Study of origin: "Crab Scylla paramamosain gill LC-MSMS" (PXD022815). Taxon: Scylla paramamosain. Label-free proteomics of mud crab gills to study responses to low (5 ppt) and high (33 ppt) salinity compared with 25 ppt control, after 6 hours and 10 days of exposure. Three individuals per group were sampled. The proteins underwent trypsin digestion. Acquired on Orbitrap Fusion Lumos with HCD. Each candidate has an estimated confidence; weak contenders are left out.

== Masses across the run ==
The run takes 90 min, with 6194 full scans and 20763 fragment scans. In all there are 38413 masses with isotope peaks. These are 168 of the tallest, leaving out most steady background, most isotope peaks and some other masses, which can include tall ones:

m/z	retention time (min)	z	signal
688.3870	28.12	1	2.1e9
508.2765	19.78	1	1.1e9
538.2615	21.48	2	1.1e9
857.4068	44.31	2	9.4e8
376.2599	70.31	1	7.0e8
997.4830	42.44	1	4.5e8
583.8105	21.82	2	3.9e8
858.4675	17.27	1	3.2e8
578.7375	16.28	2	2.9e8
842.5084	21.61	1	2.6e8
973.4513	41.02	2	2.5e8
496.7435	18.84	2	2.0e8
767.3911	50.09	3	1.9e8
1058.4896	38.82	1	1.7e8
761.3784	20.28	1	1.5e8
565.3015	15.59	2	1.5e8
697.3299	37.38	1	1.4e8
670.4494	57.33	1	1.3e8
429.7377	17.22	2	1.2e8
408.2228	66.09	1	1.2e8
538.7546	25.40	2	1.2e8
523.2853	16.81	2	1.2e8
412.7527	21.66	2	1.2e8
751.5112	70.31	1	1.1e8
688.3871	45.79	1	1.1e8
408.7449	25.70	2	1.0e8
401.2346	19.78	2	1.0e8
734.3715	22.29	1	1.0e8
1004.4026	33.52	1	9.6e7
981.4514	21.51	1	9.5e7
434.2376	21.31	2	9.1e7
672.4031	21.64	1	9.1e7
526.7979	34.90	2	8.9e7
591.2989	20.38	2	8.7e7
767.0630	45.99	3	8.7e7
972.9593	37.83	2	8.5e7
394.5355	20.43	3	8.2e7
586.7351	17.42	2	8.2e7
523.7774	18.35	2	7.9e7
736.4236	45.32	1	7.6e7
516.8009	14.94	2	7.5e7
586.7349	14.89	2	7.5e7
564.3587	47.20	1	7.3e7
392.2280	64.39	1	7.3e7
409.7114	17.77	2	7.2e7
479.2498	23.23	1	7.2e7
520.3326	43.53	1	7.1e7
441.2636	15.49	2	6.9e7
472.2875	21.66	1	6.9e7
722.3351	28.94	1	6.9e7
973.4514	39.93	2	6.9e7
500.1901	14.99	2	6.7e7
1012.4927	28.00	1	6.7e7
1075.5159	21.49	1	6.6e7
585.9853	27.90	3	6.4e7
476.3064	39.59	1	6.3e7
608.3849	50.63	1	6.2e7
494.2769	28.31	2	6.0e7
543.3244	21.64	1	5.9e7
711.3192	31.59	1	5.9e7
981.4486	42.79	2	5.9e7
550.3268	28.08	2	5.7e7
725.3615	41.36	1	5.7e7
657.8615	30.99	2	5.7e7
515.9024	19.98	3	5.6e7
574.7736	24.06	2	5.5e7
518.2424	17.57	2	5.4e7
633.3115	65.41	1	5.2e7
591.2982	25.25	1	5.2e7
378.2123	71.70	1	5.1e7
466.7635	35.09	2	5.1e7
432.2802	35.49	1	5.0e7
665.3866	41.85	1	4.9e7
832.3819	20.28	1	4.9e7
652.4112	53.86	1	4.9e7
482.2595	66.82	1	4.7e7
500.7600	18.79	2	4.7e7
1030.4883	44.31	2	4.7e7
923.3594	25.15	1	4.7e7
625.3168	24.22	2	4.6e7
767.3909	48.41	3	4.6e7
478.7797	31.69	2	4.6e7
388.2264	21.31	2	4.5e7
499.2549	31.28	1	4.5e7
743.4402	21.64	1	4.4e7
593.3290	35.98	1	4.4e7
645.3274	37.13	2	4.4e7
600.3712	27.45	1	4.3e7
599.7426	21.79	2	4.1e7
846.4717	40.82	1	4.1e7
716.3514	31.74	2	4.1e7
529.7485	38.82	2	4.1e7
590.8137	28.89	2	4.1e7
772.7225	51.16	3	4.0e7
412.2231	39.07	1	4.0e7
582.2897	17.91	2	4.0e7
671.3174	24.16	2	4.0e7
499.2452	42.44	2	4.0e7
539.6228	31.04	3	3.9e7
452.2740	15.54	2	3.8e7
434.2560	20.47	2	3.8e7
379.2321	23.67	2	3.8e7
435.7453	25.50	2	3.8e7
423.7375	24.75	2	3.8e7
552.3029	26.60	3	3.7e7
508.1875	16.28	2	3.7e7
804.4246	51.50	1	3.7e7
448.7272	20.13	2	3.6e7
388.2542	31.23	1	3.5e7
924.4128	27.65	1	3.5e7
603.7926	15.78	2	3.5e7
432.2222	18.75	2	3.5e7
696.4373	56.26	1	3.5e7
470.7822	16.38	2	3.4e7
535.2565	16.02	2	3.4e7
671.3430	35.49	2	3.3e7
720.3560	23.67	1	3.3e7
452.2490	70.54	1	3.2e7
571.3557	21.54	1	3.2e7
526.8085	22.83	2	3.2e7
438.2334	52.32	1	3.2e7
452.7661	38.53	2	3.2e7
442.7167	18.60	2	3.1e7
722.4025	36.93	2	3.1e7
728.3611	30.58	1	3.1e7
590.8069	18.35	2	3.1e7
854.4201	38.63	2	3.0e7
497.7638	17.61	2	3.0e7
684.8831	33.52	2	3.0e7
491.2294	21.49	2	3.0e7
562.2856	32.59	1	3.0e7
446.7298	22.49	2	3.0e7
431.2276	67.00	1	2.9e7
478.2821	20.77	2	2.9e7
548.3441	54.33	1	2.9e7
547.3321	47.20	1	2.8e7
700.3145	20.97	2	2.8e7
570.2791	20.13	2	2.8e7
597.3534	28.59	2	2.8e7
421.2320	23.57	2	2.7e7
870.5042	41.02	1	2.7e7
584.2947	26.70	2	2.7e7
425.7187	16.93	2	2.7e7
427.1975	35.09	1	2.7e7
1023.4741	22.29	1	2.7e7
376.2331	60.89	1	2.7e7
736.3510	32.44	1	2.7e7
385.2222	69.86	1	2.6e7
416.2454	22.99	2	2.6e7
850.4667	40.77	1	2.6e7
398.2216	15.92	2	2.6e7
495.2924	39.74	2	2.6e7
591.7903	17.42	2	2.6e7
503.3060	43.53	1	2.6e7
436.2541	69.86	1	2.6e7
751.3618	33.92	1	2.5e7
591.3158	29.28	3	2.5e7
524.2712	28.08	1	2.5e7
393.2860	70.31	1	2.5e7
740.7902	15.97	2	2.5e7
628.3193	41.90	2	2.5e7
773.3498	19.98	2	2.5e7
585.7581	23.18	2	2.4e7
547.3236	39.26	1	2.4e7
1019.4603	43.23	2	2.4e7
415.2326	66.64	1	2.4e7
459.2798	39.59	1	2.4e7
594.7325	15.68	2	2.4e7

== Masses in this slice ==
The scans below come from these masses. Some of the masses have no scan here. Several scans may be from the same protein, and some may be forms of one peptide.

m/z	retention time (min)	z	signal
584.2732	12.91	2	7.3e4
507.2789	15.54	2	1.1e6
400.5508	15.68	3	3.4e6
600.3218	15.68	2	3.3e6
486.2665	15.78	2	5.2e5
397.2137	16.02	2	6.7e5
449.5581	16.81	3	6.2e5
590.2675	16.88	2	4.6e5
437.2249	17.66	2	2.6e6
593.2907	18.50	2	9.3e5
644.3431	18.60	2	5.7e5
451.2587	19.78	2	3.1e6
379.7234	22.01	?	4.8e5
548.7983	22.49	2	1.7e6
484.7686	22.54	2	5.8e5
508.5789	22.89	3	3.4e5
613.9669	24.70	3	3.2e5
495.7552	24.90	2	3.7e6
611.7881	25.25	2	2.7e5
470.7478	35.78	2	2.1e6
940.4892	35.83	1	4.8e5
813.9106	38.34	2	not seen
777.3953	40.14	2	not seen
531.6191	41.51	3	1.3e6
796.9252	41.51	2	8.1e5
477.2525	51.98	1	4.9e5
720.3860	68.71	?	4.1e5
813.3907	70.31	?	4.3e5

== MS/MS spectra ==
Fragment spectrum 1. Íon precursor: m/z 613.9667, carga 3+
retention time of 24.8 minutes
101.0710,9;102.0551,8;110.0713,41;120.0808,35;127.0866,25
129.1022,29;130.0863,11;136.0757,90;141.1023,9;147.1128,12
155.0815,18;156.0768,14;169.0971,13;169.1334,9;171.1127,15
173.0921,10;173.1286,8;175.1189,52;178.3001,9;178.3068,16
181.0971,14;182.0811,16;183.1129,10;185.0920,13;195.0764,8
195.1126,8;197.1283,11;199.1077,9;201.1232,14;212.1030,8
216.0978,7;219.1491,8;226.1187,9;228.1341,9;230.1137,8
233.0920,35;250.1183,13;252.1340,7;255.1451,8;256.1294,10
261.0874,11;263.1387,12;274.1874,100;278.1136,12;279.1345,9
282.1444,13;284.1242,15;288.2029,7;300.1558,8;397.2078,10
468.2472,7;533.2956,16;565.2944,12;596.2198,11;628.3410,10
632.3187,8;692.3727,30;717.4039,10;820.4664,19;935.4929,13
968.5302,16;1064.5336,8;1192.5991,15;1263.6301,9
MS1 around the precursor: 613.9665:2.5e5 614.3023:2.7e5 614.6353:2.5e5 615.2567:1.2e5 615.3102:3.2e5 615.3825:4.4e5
Best candidate: YNPTTAGAEDKGFVDVR (0.99)
Annotated peaks:
102.0551 imm. E
120.0808 imm. F
136.0757 imm. Y
155.0815 int(TA-H2O)
171.1127 int(PT-CO)
173.0921 int(TA)
175.1189 y1
181.0971 int(PT-H2O)
195.1126 y3 2+
199.1077 int(PT)
212.1030 int(NP)
230.1137 int(TAG)
250.1183 a2
261.0874 b2-NH3
274.1874 y2
278.1136 b2
282.1444 int(PTT-H2O)
300.1558 int(PTT)
468.2472 y8 2+
632.3187 y12 2+
692.3727 y6
820.4664 y7
935.4929 y8
1064.5336 y9
1192.5991 y11
1263.6301 y12

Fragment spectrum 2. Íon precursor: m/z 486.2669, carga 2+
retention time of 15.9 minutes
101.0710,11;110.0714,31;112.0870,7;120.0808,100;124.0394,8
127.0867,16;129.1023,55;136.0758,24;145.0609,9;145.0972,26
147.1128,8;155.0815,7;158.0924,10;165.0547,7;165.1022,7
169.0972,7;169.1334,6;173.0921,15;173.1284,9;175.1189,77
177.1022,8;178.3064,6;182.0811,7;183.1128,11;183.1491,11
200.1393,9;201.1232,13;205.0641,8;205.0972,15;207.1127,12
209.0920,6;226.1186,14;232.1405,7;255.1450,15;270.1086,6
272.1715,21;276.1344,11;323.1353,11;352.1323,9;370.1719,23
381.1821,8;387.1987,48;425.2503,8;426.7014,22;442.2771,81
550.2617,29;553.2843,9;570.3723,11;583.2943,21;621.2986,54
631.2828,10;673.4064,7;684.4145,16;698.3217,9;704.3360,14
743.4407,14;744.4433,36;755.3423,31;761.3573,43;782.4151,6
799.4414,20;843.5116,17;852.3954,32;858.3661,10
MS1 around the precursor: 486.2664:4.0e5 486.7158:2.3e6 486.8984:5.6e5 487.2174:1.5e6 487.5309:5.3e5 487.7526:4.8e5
Best candidate: TADNKPLGR (0.99)
Annotated peaks:
112.0870 imm. R-NH3
145.0972 a2
155.0815 b2-H2O
158.0924 y1-NH3
173.0921 b2
175.1189 y1
232.1405 y2
270.1086 b3-H2O
425.2503 y4-NH3
442.2771 y4
570.3723 y5
684.4145 y6
782.4151 y7-NH3
799.4414 y7

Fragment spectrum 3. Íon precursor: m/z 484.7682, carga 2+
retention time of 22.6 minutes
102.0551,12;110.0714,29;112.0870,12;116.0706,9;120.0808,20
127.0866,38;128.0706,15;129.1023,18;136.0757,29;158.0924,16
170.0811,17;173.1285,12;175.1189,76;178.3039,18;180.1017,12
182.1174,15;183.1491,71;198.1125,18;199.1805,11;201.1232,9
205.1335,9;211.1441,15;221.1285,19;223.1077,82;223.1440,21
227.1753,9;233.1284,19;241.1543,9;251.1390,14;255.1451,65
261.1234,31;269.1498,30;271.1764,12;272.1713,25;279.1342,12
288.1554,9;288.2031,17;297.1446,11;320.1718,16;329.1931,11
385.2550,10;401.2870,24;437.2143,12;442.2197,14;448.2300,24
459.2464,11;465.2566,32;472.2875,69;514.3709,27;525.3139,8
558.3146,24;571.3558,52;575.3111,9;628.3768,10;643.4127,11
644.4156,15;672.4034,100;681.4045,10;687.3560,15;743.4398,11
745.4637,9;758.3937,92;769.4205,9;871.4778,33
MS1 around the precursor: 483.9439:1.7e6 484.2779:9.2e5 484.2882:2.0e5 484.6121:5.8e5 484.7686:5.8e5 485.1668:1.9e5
Best candidate: PIAEVHFR (0.99)
Annotated peaks:
102.0551 imm. E
110.0714 imm. H
112.0870 imm. R-NH3
120.0808 imm. F
158.0924 y1-NH3
175.1189 y1
183.1491 a2
211.1441 b2
437.2143 int(AEVH)
442.2197 y3-NH3
459.2464 y3
558.3146 y4
687.3560 y5
758.3937 y6
871.4778 y7

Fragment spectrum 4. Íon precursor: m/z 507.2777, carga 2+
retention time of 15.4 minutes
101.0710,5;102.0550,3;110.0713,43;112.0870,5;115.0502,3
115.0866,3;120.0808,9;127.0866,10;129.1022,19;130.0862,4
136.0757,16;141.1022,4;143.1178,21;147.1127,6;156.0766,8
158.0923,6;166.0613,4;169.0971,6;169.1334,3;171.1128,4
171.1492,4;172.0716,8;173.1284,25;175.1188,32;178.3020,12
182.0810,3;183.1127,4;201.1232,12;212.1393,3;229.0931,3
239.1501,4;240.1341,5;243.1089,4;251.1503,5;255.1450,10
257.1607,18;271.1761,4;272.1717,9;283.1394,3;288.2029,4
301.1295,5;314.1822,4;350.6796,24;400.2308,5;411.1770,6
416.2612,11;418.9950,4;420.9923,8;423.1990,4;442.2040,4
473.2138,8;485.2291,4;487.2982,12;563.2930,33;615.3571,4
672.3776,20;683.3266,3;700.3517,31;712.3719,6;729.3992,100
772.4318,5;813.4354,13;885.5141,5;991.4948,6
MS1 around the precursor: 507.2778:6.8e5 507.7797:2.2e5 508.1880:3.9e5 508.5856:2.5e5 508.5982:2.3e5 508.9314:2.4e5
Best candidate: SLIHYQPR (0.99)
Annotated peaks:
101.0710 imm. Q
110.0713 imm. H
112.0870 imm. R-NH3
136.0757 imm. Y
158.0923 y1-NH3
173.1284 a2
175.1188 y1
183.1127 b2-H2O
201.1232 b2
255.1450 y2-NH3
272.1717 y2
350.6796 y5 2+
400.2308 y3
563.2930 y4
683.3266 y5-NH3
700.3517 y5
813.4354 y6

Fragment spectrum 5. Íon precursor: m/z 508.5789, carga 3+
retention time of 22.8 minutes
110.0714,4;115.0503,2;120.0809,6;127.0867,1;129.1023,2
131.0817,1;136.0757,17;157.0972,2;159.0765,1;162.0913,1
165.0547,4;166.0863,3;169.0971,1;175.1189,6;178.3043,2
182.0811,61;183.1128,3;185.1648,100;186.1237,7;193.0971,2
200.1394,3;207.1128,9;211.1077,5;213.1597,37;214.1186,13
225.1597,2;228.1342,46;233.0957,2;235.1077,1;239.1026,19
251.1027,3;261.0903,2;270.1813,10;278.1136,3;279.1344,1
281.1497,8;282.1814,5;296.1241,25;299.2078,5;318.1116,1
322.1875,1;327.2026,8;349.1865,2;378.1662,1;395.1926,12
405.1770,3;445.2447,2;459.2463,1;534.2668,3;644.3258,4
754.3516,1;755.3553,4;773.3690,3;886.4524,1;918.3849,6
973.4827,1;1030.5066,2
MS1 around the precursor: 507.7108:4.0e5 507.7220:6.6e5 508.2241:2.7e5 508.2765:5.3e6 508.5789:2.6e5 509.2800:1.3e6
Best candidate: SFSATGSLEGQHFR (0.90)
Annotated peaks:
110.0714 imm. H
120.0809 imm. F
175.1189 y1
207.1128 a2
235.1077 b2
322.1875 y2
459.2463 y3
644.3258 y5
755.3553 y6-H2O
773.3690 y6
886.4524 y7
973.4827 y8
1030.5066 y9

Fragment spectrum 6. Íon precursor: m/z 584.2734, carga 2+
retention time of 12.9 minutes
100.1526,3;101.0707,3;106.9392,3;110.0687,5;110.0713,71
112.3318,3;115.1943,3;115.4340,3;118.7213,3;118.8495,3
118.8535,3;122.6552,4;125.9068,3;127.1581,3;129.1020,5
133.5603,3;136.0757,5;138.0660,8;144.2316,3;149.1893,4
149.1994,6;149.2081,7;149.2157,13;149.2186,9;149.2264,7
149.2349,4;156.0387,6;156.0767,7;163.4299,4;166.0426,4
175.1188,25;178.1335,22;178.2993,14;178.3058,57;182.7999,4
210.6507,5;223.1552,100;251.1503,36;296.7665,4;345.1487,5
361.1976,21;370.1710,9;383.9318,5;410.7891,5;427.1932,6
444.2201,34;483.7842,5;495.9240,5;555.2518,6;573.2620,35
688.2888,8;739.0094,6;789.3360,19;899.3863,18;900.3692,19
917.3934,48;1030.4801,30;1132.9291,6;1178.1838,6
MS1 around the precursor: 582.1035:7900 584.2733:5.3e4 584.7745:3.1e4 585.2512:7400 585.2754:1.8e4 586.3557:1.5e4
Best candidate: HIQTDEGPDR (0.99)
Annotated peaks:
101.0707 imm. Q
110.0713 imm. H
175.1188 y1
223.1552 a2
251.1503 b2
361.1976 b3-H2O
370.1710 y3-NH3
427.1932 y4-NH3
444.2201 y4
555.2518 y5-H2O
573.2620 y5
688.2888 y6
789.3360 y7
899.3863 y8-H2O
900.3692 y8-NH3
917.3934 y8
1030.4801 y9

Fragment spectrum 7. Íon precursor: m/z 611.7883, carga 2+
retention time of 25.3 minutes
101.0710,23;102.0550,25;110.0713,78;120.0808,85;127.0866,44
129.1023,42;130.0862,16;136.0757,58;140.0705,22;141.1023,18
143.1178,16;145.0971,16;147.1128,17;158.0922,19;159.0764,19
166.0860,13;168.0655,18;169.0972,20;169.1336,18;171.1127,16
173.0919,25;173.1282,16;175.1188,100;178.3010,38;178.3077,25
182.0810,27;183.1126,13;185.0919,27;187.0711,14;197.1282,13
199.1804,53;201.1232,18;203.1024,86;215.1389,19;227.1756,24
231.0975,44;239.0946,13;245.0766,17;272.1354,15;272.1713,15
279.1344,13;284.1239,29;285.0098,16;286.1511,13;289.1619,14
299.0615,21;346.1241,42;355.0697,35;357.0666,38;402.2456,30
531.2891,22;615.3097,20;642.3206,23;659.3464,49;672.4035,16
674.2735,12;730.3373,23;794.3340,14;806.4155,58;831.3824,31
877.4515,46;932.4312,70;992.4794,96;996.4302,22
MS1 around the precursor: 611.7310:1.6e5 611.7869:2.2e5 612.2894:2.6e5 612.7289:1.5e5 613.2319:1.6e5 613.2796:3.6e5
Best candidate: TEDAFQELNR (0.99)
Annotated peaks:
101.0710 imm. Q
102.0550 imm. E
120.0808 imm. F
158.0922 y1-NH3
175.1188 y1
203.1024 a2
231.0975 b2
272.1354 y2-NH3
289.1619 y2
346.1241 b3
402.2456 y3
531.2891 y4
642.3206 y5-NH3
659.3464 y5
674.2735 b6-H2O
806.4155 y6
877.4515 y7
992.4794 y8

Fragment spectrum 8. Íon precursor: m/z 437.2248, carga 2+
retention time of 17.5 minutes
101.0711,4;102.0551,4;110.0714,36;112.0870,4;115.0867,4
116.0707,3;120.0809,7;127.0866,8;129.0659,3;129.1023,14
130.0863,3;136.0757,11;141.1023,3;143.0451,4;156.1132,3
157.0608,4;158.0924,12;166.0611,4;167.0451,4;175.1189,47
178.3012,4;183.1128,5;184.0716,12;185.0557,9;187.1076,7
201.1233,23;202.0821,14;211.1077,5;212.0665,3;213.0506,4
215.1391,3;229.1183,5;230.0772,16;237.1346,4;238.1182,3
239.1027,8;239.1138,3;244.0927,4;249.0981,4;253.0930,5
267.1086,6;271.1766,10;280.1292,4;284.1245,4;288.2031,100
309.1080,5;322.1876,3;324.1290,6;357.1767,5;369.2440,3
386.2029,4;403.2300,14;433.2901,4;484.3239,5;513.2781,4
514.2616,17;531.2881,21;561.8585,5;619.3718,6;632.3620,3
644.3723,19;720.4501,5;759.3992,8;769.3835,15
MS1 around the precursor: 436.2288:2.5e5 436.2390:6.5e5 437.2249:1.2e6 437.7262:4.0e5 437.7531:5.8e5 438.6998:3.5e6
Best candidate: NDLQDLR (0.99)
Annotated peaks:
101.0711 imm. Q
112.0870 imm. R-NH3
158.0924 y1-NH3
175.1189 y1
201.1233 int(DL-CO)
202.0821 a2
212.0665 b2-H2O
213.0506 b2-NH3
229.1183 int(DL)
230.0772 b2
244.0927 int(QD)
271.1766 y2-NH3
288.2031 y2
357.1767 int(DLQ)
386.2029 y3-NH3
403.2300 y3
513.2781 y4-H2O
514.2616 y4-NH3
531.2881 y4
644.3723 y5
759.3992 y6

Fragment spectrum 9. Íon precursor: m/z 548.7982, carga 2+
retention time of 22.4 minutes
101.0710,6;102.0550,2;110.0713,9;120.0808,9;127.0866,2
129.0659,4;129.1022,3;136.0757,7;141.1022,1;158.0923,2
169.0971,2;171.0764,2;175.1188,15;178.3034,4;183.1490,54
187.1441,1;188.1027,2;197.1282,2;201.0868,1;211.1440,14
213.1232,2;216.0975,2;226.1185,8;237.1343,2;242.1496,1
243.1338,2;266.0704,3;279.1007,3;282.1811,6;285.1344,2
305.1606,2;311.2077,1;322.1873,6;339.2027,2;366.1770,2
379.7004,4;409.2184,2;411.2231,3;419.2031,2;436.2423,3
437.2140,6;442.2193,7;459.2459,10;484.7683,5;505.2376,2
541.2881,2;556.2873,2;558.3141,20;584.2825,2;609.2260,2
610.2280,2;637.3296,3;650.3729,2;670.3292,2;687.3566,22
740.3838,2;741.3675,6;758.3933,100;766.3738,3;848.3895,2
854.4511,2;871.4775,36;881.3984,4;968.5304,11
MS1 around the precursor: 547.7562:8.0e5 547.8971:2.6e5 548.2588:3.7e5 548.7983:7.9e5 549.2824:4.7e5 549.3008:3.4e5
Relative to scan 3, the neutral mass is about 128.06 Da heavier. Recurring here: that scan's y1, y3, y4, y5, y6 and y7. Shifted by that mass: that scan's b2 to 339.2027 (b4 here).
Best candidate: GAPIAEVHFR (0.99)
Annotated peaks:
101.0710 a2
102.0550 imm. E
110.0713 imm. H
120.0808 imm. F
129.0659 b2
141.1022 int(AP-CO)
158.0923 y1-NH3
169.0971 int(AP)
175.1188 y1
183.1490 int(PI-CO)
201.0868 int(AE)
211.1440 int(PI)
226.1185 b3
237.1343 int(VH)
282.1811 int(API)
285.1344 int(HF)
305.1606 y2-NH3
311.2077 a4
322.1873 y2
339.2027 b4
366.1770 int(EVH)
379.7004 y6 2+
411.2231 int(PIAE)
436.2423 y7 2+
437.2140 int(AEVH)
442.2193 y3-NH3
459.2459 y3
484.7683 y8 2+
541.2881 y4-NH3
558.3141 y4
670.3292 y5-NH3
687.3566 y5
740.3838 y6-H2O
741.3675 y6-NH3
758.3933 y6
854.4511 y7-NH3
871.4775 y7
968.5304 y8

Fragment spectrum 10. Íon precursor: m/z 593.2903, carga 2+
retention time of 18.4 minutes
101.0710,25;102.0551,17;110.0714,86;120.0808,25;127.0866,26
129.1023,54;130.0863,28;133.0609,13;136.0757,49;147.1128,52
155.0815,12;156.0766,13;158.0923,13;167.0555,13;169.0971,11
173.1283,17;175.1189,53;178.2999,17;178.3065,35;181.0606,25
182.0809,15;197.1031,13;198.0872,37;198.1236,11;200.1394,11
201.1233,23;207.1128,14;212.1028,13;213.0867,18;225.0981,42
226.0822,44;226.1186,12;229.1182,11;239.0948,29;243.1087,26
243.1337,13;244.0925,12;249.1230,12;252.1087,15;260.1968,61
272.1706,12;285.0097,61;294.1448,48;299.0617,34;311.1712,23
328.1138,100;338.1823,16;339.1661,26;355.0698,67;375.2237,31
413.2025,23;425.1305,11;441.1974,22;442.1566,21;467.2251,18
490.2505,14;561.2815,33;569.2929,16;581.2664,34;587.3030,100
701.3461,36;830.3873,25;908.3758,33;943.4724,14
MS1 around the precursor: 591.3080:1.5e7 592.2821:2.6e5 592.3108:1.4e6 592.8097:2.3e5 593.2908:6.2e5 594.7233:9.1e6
Best candidate: QNLENPDDLK (0.99)
Annotated peaks:
101.0710 a1
102.0551 imm. E
129.1023 y1-H2O
130.0863 y1-NH3
147.1128 y1
225.0981 b2-H2O
226.0822 b2-NH3
243.1087 b2
260.1968 y2
328.1138 int(PDD)
338.1823 b3-H2O
339.1661 b3-NH3
375.2237 y3
441.1974 int(PDDL)
442.1566 int(NPDD)
467.2251 b4-H2O
490.2505 y4
569.2929 y5-H2O
581.2664 b5-H2O
587.3030 y5
701.3461 y6
830.3873 y7
908.3758 b8-H2O
943.4724 y8

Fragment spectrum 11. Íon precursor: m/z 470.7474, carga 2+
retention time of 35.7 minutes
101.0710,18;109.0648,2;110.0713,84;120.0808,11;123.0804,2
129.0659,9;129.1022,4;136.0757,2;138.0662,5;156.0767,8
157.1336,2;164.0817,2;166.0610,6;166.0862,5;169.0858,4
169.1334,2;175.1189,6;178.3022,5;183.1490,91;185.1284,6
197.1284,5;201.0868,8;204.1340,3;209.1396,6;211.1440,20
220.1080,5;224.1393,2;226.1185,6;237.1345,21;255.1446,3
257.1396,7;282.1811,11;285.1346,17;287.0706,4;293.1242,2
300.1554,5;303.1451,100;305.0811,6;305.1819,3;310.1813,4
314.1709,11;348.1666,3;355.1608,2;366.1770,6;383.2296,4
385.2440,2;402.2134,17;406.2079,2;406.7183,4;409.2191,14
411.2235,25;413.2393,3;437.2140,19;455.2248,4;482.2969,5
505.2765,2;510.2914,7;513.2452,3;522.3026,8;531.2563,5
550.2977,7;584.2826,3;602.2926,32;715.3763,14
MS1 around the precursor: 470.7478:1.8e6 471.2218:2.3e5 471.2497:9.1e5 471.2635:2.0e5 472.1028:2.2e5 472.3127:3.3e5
Against scan 9, this peptide measures about 156.10 Da lighter. Shared peaks include that scan's b2 and b3. Shifted by that mass: scan 9's y2 to 166.0862 (y1 here), y3 to 303.1451 (y2 here), y4 to 402.2134 (y3 here), y5 to 531.2563 (y4 here), y6 to 602.2926 (y5 here).
Best candidate: GAPIAEVHF (0.99)
Annotated peaks:
101.0710 a2
110.0713 imm. H
120.0808 imm. F
129.0659 b2
157.1336 int(IA-CO)
166.0862 y1
183.1490 int(PI-CO)
185.1284 int(IA)
201.0868 int(AE)
209.1396 int(VH-CO)
211.1440 int(PI)
226.1185 b3
237.1345 int(VH)
282.1811 int(API)
285.1346 y2-H2O
300.1554 int(AEV)
303.1451 y2
314.1709 int(IAE)
348.1666 int(EVH-H2O)
366.1770 int(EVH)
402.2134 y3
406.7183 y7 2+
411.2235 int(PIAE)
413.2393 int(IAEV)
437.2140 int(AEVH)
510.2914 int(PIAEV)
513.2452 y4-H2O
531.2563 y4
584.2826 y5-H2O
602.2926 y5
715.3763 y6

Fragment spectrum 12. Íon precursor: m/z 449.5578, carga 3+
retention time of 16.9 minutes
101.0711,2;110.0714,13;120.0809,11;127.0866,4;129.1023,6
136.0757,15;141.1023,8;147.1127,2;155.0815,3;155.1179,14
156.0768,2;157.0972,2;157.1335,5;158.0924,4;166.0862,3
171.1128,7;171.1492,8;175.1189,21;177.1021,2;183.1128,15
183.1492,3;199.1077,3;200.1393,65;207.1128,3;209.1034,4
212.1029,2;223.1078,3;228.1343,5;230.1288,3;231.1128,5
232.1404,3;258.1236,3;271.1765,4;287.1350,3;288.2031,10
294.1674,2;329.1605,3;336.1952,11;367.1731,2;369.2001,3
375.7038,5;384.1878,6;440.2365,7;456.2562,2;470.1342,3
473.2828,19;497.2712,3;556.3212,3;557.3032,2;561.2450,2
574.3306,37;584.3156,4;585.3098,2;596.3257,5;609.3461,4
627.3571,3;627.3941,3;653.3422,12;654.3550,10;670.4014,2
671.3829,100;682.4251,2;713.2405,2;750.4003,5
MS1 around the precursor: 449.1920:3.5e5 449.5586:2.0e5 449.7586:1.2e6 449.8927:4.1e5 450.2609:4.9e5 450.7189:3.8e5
Best candidate: QFAYSPGGVAHGR (0.99)
Annotated peaks:
101.0711 a1
110.0714 imm. H
120.0809 imm. F
136.0757 imm. Y
158.0924 y1-NH3
175.1189 y1
212.1029 int(PGG)
228.1343 int(GVA)
232.1404 y2
258.1236 b2-H2O
329.1605 b3-H2O
369.2001 y3
375.7038 y8 2+
440.2365 y4
596.3257 y6
653.3422 y7
750.4003 y8

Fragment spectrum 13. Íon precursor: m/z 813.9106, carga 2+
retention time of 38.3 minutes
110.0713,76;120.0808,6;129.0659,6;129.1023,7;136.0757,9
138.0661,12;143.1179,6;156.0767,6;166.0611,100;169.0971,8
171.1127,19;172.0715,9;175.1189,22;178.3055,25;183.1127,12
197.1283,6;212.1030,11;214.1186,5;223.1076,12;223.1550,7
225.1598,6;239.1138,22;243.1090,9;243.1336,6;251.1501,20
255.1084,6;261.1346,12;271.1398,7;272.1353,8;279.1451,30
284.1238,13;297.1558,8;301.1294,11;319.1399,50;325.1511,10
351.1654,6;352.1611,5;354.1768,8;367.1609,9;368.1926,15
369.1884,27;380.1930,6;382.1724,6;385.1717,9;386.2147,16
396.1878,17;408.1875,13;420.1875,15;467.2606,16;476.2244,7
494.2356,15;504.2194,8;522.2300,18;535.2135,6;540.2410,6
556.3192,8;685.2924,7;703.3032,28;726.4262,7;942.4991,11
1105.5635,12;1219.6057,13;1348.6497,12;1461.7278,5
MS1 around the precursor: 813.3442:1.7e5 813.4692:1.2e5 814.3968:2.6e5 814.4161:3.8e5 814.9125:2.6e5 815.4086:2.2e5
Best candidate: LGAGNVAVIEPADTHY (0.85)
Annotated peaks:
110.0713 imm. H
136.0757 imm. Y
143.1179 a2
171.1127 b2
243.1090 int(AGN)
271.1398 int(GNV)
284.1238 int(PAD)
301.1294 y2-H2O
319.1399 y2
385.1717 int(PADT)
396.1878 b5-NH3
420.1875 y3
522.2300 int(PADTH)
535.2135 y4
685.2924 y6-H2O
703.3032 y6

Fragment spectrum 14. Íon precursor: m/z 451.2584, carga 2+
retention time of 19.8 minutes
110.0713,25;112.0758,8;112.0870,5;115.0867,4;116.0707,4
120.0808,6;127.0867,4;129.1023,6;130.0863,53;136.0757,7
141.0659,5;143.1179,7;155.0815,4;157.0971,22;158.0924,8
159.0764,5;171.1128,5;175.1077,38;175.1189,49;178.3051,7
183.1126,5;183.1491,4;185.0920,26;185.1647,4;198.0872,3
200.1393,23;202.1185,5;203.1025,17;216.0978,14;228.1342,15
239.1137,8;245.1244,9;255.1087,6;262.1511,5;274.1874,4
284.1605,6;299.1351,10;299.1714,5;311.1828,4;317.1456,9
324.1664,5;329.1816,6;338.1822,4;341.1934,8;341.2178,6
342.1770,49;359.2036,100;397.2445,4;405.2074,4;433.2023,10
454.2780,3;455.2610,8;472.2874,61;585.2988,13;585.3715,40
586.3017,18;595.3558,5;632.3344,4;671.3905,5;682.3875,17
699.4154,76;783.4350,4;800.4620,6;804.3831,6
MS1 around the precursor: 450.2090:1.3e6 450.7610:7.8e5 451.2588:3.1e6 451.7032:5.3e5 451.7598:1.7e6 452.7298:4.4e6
Best candidate: TTNLLPSR (0.99)
Annotated peaks:
112.0870 imm. R-NH3
158.0924 y1-NH3
175.1077 a2
175.1189 y1
185.0920 b2-H2O
198.0872 int(TN-H2O)
203.1025 b2
216.0978 int(TN)
228.1342 y4-NH3 2+
245.1244 y2-NH3
262.1511 y2
299.1351 b3-H2O
317.1456 b3
329.1816 int(TNL)
341.1934 y3-H2O
341.2178 int(NLL)
342.1770 y3-NH3
359.2036 y3
454.2780 y4-H2O
455.2610 y4-NH3
472.2874 y4
585.3715 y5
682.3875 y6-NH3
699.4154 y6
783.4350 y7-NH3
800.4620 y7

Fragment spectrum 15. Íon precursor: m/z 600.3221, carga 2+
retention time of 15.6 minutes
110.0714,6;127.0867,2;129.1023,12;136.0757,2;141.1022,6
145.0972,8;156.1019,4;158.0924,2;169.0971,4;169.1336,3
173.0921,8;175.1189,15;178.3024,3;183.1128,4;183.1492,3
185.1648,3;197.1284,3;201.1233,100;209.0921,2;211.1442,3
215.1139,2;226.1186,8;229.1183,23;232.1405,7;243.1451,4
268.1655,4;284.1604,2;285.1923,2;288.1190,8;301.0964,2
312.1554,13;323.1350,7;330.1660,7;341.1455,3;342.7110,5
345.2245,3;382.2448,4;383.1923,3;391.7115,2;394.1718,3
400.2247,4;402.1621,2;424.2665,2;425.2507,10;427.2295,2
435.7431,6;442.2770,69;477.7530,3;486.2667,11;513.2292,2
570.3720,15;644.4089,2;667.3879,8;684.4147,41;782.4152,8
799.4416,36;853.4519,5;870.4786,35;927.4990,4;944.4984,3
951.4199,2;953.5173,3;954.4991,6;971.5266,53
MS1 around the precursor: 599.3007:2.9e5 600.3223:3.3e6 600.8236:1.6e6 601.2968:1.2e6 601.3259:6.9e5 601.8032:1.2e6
Against scan 2, this peptide measures about 228.11 Da heavier. The peaks in common include that scan's y1, y2, y4, y5, y6 and y7.
Best candidate: DITADNKPLGR (0.99)
Annotated peaks:
145.0972 int(TA-CO)
158.0924 y1-NH3
173.0921 int(TA)
175.1189 y1
183.1492 int(PL-CO)
201.1233 a2
211.1442 int(PL)
215.1139 y2-NH3
229.1183 b2
232.1405 y2
243.1451 int(NK)
268.1655 int(PLG)
288.1190 int(TAD)
312.1554 b3-H2O
330.1660 b3
342.7110 y6 2+
345.2245 y3
383.1923 b4-H2O
391.7115 y7-NH3 2+
400.2247 y7 2+
402.1621 int(TADN)
424.2665 y4-H2O
425.2507 y4-NH3
427.2295 y8-NH3 2+
435.7431 y8 2+
442.2770 y4
477.7530 y9-NH3 2+
486.2667 y9 2+
570.3720 y5
667.3879 y6-NH3
684.4147 y6
782.4152 y7-NH3
799.4416 y7
853.4519 y8-NH3
870.4786 y8
953.5173 y9-H2O
954.4991 y9-NH3
971.5266 y9

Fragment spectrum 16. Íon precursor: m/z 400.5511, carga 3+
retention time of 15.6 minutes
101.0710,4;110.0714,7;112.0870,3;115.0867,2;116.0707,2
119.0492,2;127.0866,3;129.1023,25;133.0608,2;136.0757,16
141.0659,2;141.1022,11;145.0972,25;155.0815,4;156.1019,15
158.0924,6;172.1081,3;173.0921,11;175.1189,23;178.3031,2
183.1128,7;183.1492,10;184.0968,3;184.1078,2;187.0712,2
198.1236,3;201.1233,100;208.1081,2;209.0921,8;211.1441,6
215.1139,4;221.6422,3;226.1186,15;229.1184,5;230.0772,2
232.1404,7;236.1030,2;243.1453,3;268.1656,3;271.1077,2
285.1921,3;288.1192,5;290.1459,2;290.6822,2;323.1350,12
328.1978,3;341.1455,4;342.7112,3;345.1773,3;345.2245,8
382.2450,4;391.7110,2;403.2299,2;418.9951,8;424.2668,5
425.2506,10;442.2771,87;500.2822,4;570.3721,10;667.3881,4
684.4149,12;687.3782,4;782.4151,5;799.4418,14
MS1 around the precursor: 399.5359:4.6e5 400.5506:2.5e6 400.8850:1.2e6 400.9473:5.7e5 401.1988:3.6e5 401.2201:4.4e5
Same neutral mass as scan 15, at another charge and at about the same time. The peaks in common include scan 15's y1, y2, y3, y4, y5, y6, y6 2+ and y7.
Best candidate: DITADNKPLGR (0.99)
Annotated peaks:
112.0870 imm. R-NH3
145.0972 int(TA-CO)
155.0815 int(TA-H2O)
158.0924 y1-NH3
173.0921 int(TA)
175.1189 y1
183.1492 int(PL-CO)
187.0712 int(AD)
201.1233 a2
211.1441 int(PL)
215.1139 y2-NH3
221.6422 y4 2+
229.1184 b2
230.0772 int(DN)
232.1404 y2
243.1453 int(NK)
268.1656 int(PLG)
288.1192 int(TAD)
328.1978 y3-NH3
342.7112 y6 2+
345.2245 y3
391.7110 y7-NH3 2+
424.2668 y4-H2O
425.2506 y4-NH3
442.2771 y4
570.3721 y5
667.3881 y6-NH3
684.4149 y6
782.4151 y7-NH3
799.4418 y7

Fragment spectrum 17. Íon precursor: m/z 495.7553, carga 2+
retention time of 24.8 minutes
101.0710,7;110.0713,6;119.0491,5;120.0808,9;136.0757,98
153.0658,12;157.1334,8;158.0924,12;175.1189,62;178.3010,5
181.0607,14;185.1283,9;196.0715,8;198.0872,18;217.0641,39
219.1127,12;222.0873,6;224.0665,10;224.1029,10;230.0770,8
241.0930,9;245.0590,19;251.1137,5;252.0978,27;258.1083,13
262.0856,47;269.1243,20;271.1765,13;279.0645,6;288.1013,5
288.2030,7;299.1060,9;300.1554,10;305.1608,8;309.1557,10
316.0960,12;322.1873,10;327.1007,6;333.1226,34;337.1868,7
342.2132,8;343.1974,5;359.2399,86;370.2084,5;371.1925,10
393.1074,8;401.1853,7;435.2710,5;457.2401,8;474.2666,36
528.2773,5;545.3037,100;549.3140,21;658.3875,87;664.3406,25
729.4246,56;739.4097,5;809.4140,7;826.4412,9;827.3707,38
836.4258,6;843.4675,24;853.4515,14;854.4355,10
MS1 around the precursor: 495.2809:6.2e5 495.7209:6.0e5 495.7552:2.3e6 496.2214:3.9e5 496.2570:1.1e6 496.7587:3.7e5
Best candidate: M(+15.99)NALADALR (0.99)
Annotated peaks:
157.1334 int(AL-CO)
158.0924 y1-NH3
175.1189 y1
185.1283 int(AL)
198.0872 b2-CH4SO
245.0590 b2-NH3
258.1083 int(ADA)
262.0856 b2
269.1243 b3-CH4SO
271.1765 y2-NH3
288.2030 y2
300.1554 int(LAD)
316.0960 b3-NH3
333.1226 b3
342.2132 y3-NH3
359.2399 y3
370.2084 int(NALA)
371.1925 int(ALAD)
457.2401 y4-NH3
474.2666 y4
528.2773 y5-NH3
545.3037 y5
658.3875 y6
729.4246 y7
826.4412 y8-NH3
843.4675 y8

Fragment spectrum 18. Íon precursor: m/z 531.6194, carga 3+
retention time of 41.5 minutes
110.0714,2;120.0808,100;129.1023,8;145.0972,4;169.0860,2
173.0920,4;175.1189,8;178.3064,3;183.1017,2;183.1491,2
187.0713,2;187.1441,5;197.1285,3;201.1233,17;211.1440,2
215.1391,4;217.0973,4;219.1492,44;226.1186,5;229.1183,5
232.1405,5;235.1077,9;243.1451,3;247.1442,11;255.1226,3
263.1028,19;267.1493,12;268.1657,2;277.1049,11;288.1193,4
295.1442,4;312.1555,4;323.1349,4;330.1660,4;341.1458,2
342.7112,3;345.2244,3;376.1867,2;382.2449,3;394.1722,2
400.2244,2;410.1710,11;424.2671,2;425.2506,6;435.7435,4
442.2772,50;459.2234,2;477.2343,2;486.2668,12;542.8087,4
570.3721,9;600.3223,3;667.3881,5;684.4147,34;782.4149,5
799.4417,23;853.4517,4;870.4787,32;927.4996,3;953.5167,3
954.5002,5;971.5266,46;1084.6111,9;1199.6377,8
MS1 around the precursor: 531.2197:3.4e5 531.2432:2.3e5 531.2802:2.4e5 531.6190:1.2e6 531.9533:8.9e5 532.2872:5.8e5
Relative to scan 16, the neutral mass is about 393.20 Da heavier. Recurring here: that scan's y1, y2, y3, y4, y5, y6, y6 2+ and y7.
Best candidate: VFFDITADNKPLGR (0.99)
Annotated peaks:
120.0808 imm. F
145.0972 int(TA-CO)
173.0920 int(TA)
175.1189 y1
183.1491 int(PL-CO)
187.0713 int(AD)
187.1441 int(IT-CO)
197.1285 int(IT-H2O)
201.1233 int(DI-CO)
211.1440 int(PL)
215.1391 int(IT)
219.1492 a2
229.1183 int(DI)
232.1405 y2
235.1077 int(FD-CO)
243.1451 int(NK)
247.1442 b2
263.1028 int(FD)
267.1493 int(FF-CO)
268.1657 int(PLG)
288.1193 int(TAD)
295.1442 int(FF)
312.1555 int(DIT-H2O)
330.1660 int(DIT)
342.7112 y6 2+
345.2244 y3
376.1867 int(FDI)
400.2244 y7 2+
410.1710 int(FFD)
424.2671 y4-H2O
425.2506 y4-NH3
435.7435 y8 2+
442.2772 y4
477.2343 int(FDIT)
486.2668 y9 2+
542.8087 y10 2+
570.3721 y5
600.3223 y11 2+
667.3881 y6-NH3
684.4147 y6
782.4149 y7-NH3
799.4417 y7
853.4517 y8-NH3
870.4787 y8
953.5167 y9-H2O
954.5002 y9-NH3
971.5266 y9
1084.6111 y10
1199.6377 y11

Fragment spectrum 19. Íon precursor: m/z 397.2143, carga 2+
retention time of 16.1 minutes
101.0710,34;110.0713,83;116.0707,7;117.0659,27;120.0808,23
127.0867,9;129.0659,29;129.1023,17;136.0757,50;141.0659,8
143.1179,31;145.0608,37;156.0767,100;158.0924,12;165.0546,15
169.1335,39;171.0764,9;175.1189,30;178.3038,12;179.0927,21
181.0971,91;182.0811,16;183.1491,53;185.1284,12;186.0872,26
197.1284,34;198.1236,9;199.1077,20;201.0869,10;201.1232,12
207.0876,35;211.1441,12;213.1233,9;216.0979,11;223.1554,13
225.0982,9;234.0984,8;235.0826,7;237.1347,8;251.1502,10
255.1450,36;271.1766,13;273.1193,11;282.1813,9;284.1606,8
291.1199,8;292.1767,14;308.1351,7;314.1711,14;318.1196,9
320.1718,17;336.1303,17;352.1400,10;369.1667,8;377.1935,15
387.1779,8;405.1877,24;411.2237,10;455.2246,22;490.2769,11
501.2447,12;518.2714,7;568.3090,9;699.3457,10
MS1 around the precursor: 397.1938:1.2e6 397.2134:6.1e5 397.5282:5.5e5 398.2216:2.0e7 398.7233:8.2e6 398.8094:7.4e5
Relative to scan 11, the neutral mass is about 147.07 Da lighter. The peaks in common include scan 11's b2. Shifted by that mass: scan 11's y2 to 156.0767 (y1 here), y3 to 255.1450 (y2 here), y5 to 455.2246 (y4 here), y6 to 568.3090 (y5 here).
Best candidate: GAPIAEVH (0.99)
Annotated peaks:
101.0710 a2
110.0713 imm. H
129.0659 b2
156.0767 y1
198.1236 a3
237.1347 y2-H2O
255.1450 y2
282.1813 int(API)
314.1711 int(IAE)
411.2237 int(PIAE)
455.2246 y4
568.3090 y5

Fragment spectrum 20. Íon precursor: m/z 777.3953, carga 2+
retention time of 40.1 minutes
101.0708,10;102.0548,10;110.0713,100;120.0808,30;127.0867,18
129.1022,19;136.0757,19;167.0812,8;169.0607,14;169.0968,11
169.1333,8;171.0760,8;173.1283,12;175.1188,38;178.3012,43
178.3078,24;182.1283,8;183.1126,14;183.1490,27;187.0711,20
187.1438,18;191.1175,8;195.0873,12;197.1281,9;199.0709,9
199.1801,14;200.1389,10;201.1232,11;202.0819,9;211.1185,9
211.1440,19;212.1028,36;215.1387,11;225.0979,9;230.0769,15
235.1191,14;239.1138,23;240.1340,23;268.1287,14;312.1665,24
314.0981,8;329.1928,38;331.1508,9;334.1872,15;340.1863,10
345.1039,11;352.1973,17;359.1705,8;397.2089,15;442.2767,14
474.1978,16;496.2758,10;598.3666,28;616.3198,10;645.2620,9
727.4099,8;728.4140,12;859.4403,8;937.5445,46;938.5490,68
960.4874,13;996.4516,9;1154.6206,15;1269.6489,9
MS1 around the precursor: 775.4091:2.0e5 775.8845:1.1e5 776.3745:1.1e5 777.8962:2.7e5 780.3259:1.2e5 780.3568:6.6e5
Best candidate: EGVDSEPIEGVLPGR (0.99)
Annotated peaks:
102.0548 a1
169.0607 b2-H2O
175.1188 y1
187.0711 b2
268.1287 b3-H2O
312.1665 y3-NH3
329.1928 y3
340.1863 int(EPI)
397.2089 int(PIEG)
442.2767 y4
496.2758 int(PIEGV)
598.3666 y6
727.4099 y7
937.5445 y9

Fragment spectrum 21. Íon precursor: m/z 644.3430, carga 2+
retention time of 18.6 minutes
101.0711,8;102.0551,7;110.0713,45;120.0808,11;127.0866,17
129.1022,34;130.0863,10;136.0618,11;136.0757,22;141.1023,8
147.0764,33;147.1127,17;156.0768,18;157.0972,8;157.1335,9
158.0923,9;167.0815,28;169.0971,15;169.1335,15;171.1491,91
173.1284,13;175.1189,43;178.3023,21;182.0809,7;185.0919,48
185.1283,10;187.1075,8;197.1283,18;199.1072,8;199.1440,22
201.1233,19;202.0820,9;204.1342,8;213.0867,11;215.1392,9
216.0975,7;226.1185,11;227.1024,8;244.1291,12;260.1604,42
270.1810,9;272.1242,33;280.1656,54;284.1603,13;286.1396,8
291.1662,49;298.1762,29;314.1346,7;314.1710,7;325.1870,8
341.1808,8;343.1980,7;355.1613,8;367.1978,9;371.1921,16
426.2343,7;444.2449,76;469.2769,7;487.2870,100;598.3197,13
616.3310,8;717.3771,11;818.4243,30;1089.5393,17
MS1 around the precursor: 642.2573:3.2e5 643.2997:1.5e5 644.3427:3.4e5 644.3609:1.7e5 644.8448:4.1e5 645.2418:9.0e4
Best candidate: VVDGVTTEPVSGK (0.99)
Annotated peaks:
102.0551 imm. E
129.1022 y1-H2O
130.0863 y1-NH3
147.1127 y1
171.1491 a2
187.1075 y2-NH3
199.1440 b2
204.1342 y2
226.1185 int(VSG-H2O)
244.1291 int(VSG)
272.1242 int(VDG)
284.1603 int(PVS)
291.1662 y3
314.1710 b3
341.1808 int(PVSG)
343.1980 a4
371.1921 b4
469.2769 y5-H2O
487.2870 y5
598.3197 y6-H2O
616.3310 y6
717.3771 y7
818.4243 y8
1089.5393 y11

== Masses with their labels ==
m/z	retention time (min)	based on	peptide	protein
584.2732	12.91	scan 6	HIQTDEGPDR	Uncharacterized protein (A0AAW0U1Y2)
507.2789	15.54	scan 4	SLIHYQPR	NADH dehydrogenase [ubiquinone] 1 beta subcomplex subunit 9 (A0AAW0UEG5)
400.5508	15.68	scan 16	DITADNKPLGR	Peptidyl-prolyl cis-trans isomerase (J7K1F3)
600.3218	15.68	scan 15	DITADNKPLGR	Peptidyl-prolyl cis-trans isomerase (J7K1F3)
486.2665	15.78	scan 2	TADNKPLGR	Peptidyl-prolyl cis-trans isomerase (J7K1F3)
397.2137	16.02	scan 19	GAPIAEVH	Large ribosomal subunit protein uL2 (A0AAW0SVU7)
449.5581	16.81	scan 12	QFAYSPGGVAHGR	NADH dehydrogenase [ubiquinone] 1 beta subcomplex subunit 9 (A0AAW0UEG5)
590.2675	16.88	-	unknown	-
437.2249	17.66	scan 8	NDLQDLR	small monomeric GTPase (D0EWY2)
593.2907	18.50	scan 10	QNLENPDDLK	Sulfide:quinone oxidoreductase, mitochondrial (A0AAW0T2D9)
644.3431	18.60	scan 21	VVDGVTTEPVSGK	Laminin subunit alpha (A0AAW0TGI6)
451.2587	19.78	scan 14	TTNLLPSR	40S ribosomal protein S15a (A0AAW0T7Y9)
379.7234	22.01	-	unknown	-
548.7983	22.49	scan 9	GAPIAEVHFR	Large ribosomal subunit protein uL2 (A0AAW0SVU7)
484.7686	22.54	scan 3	PIAEVHFR	Large ribosomal subunit protein uL2 (A0AAW0SVU7)
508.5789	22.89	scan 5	SFSATGSLEGQHFR	Cathepsin L (A0AAW0V7J4)
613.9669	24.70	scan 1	YNPTTAGAEDKGFVDVR	Cathepsin L (A0AAW0V7J4)
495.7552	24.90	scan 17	M(+15.99)NALADALR	40S ribosomal protein S15a (A0AAW0T7Y9)
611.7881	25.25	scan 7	TEDAFQELNR	Programmed cell death protein 10 dimerisation domain-containing protein (A0AAW0TRX7)
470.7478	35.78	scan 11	GAPIAEVHF	Large ribosomal subunit protein uL2 (A0AAW0SVU7)
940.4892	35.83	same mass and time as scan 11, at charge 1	GAPIAEVHF	Large ribosomal subunit protein uL2 (A0AAW0SVU7)
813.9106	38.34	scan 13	LGAGNVAVIEPADTHY	Sulfide:quinone oxidoreductase, mitochondrial (A0AAW0T2D9)
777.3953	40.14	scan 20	EGVDSEPIEGVLPGR	Laminin subunit alpha (A0AAW0TGI6)
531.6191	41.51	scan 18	VFFDITADNKPLGR	Peptidyl-prolyl cis-trans isomerase (J7K1F3)
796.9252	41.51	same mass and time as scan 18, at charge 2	VFFDITADNKPLGR	Peptidyl-prolyl cis-trans isomerase (J7K1F3)
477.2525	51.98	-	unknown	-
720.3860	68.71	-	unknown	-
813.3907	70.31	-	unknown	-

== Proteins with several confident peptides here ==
- Scans 1 and 5: 2 peptides of Cathepsin L (O3P69_002288, A0AAW0V7J4). These scans cover residues 157-170 and 230-246 of its 348 residues.
- Scans 2, 15, 16 and 18: 3 peptides of Peptidyl-prolyl cis-trans isomerase (J7K1F3). These scans cover residues 6-19 of its 164 residues.
- Scans 3, 9, 11 and 19: 4 peptides of Large ribosomal subunit protein uL2 (O3P69_019233, A0AAW0SVU7). These scans cover residues 55-64 of its 257 residues.
- Scans 4 and 12: 2 peptides of NADH dehydrogenase [ubiquinone] 1 beta subcomplex subunit 9 (O3P69_004004, A0AAW0UEG5). These scans cover residues 72-92 of its 142 residues.
- Scans 10 and 13: 2 peptides of Sulfide:quinone oxidoreductase, mitochondrial (O3P69_016764, A0AAW0T2D9). These scans cover residues 84-99 and 294-303 of its 469 residues.
- Scans 14 and 17: 2 peptides of 40S ribosomal protein S15a (O3P69_015869, A0AAW0T7Y9). These scans cover residues 4-12 and 90-97 of its 130 residues.
- Scans 20 and 21: 2 peptides of Laminin subunit alpha (O3P69_010835, A0AAW0TGI6). These scans cover residues 2804-2818 and 3618-3630 of its 3695 residues.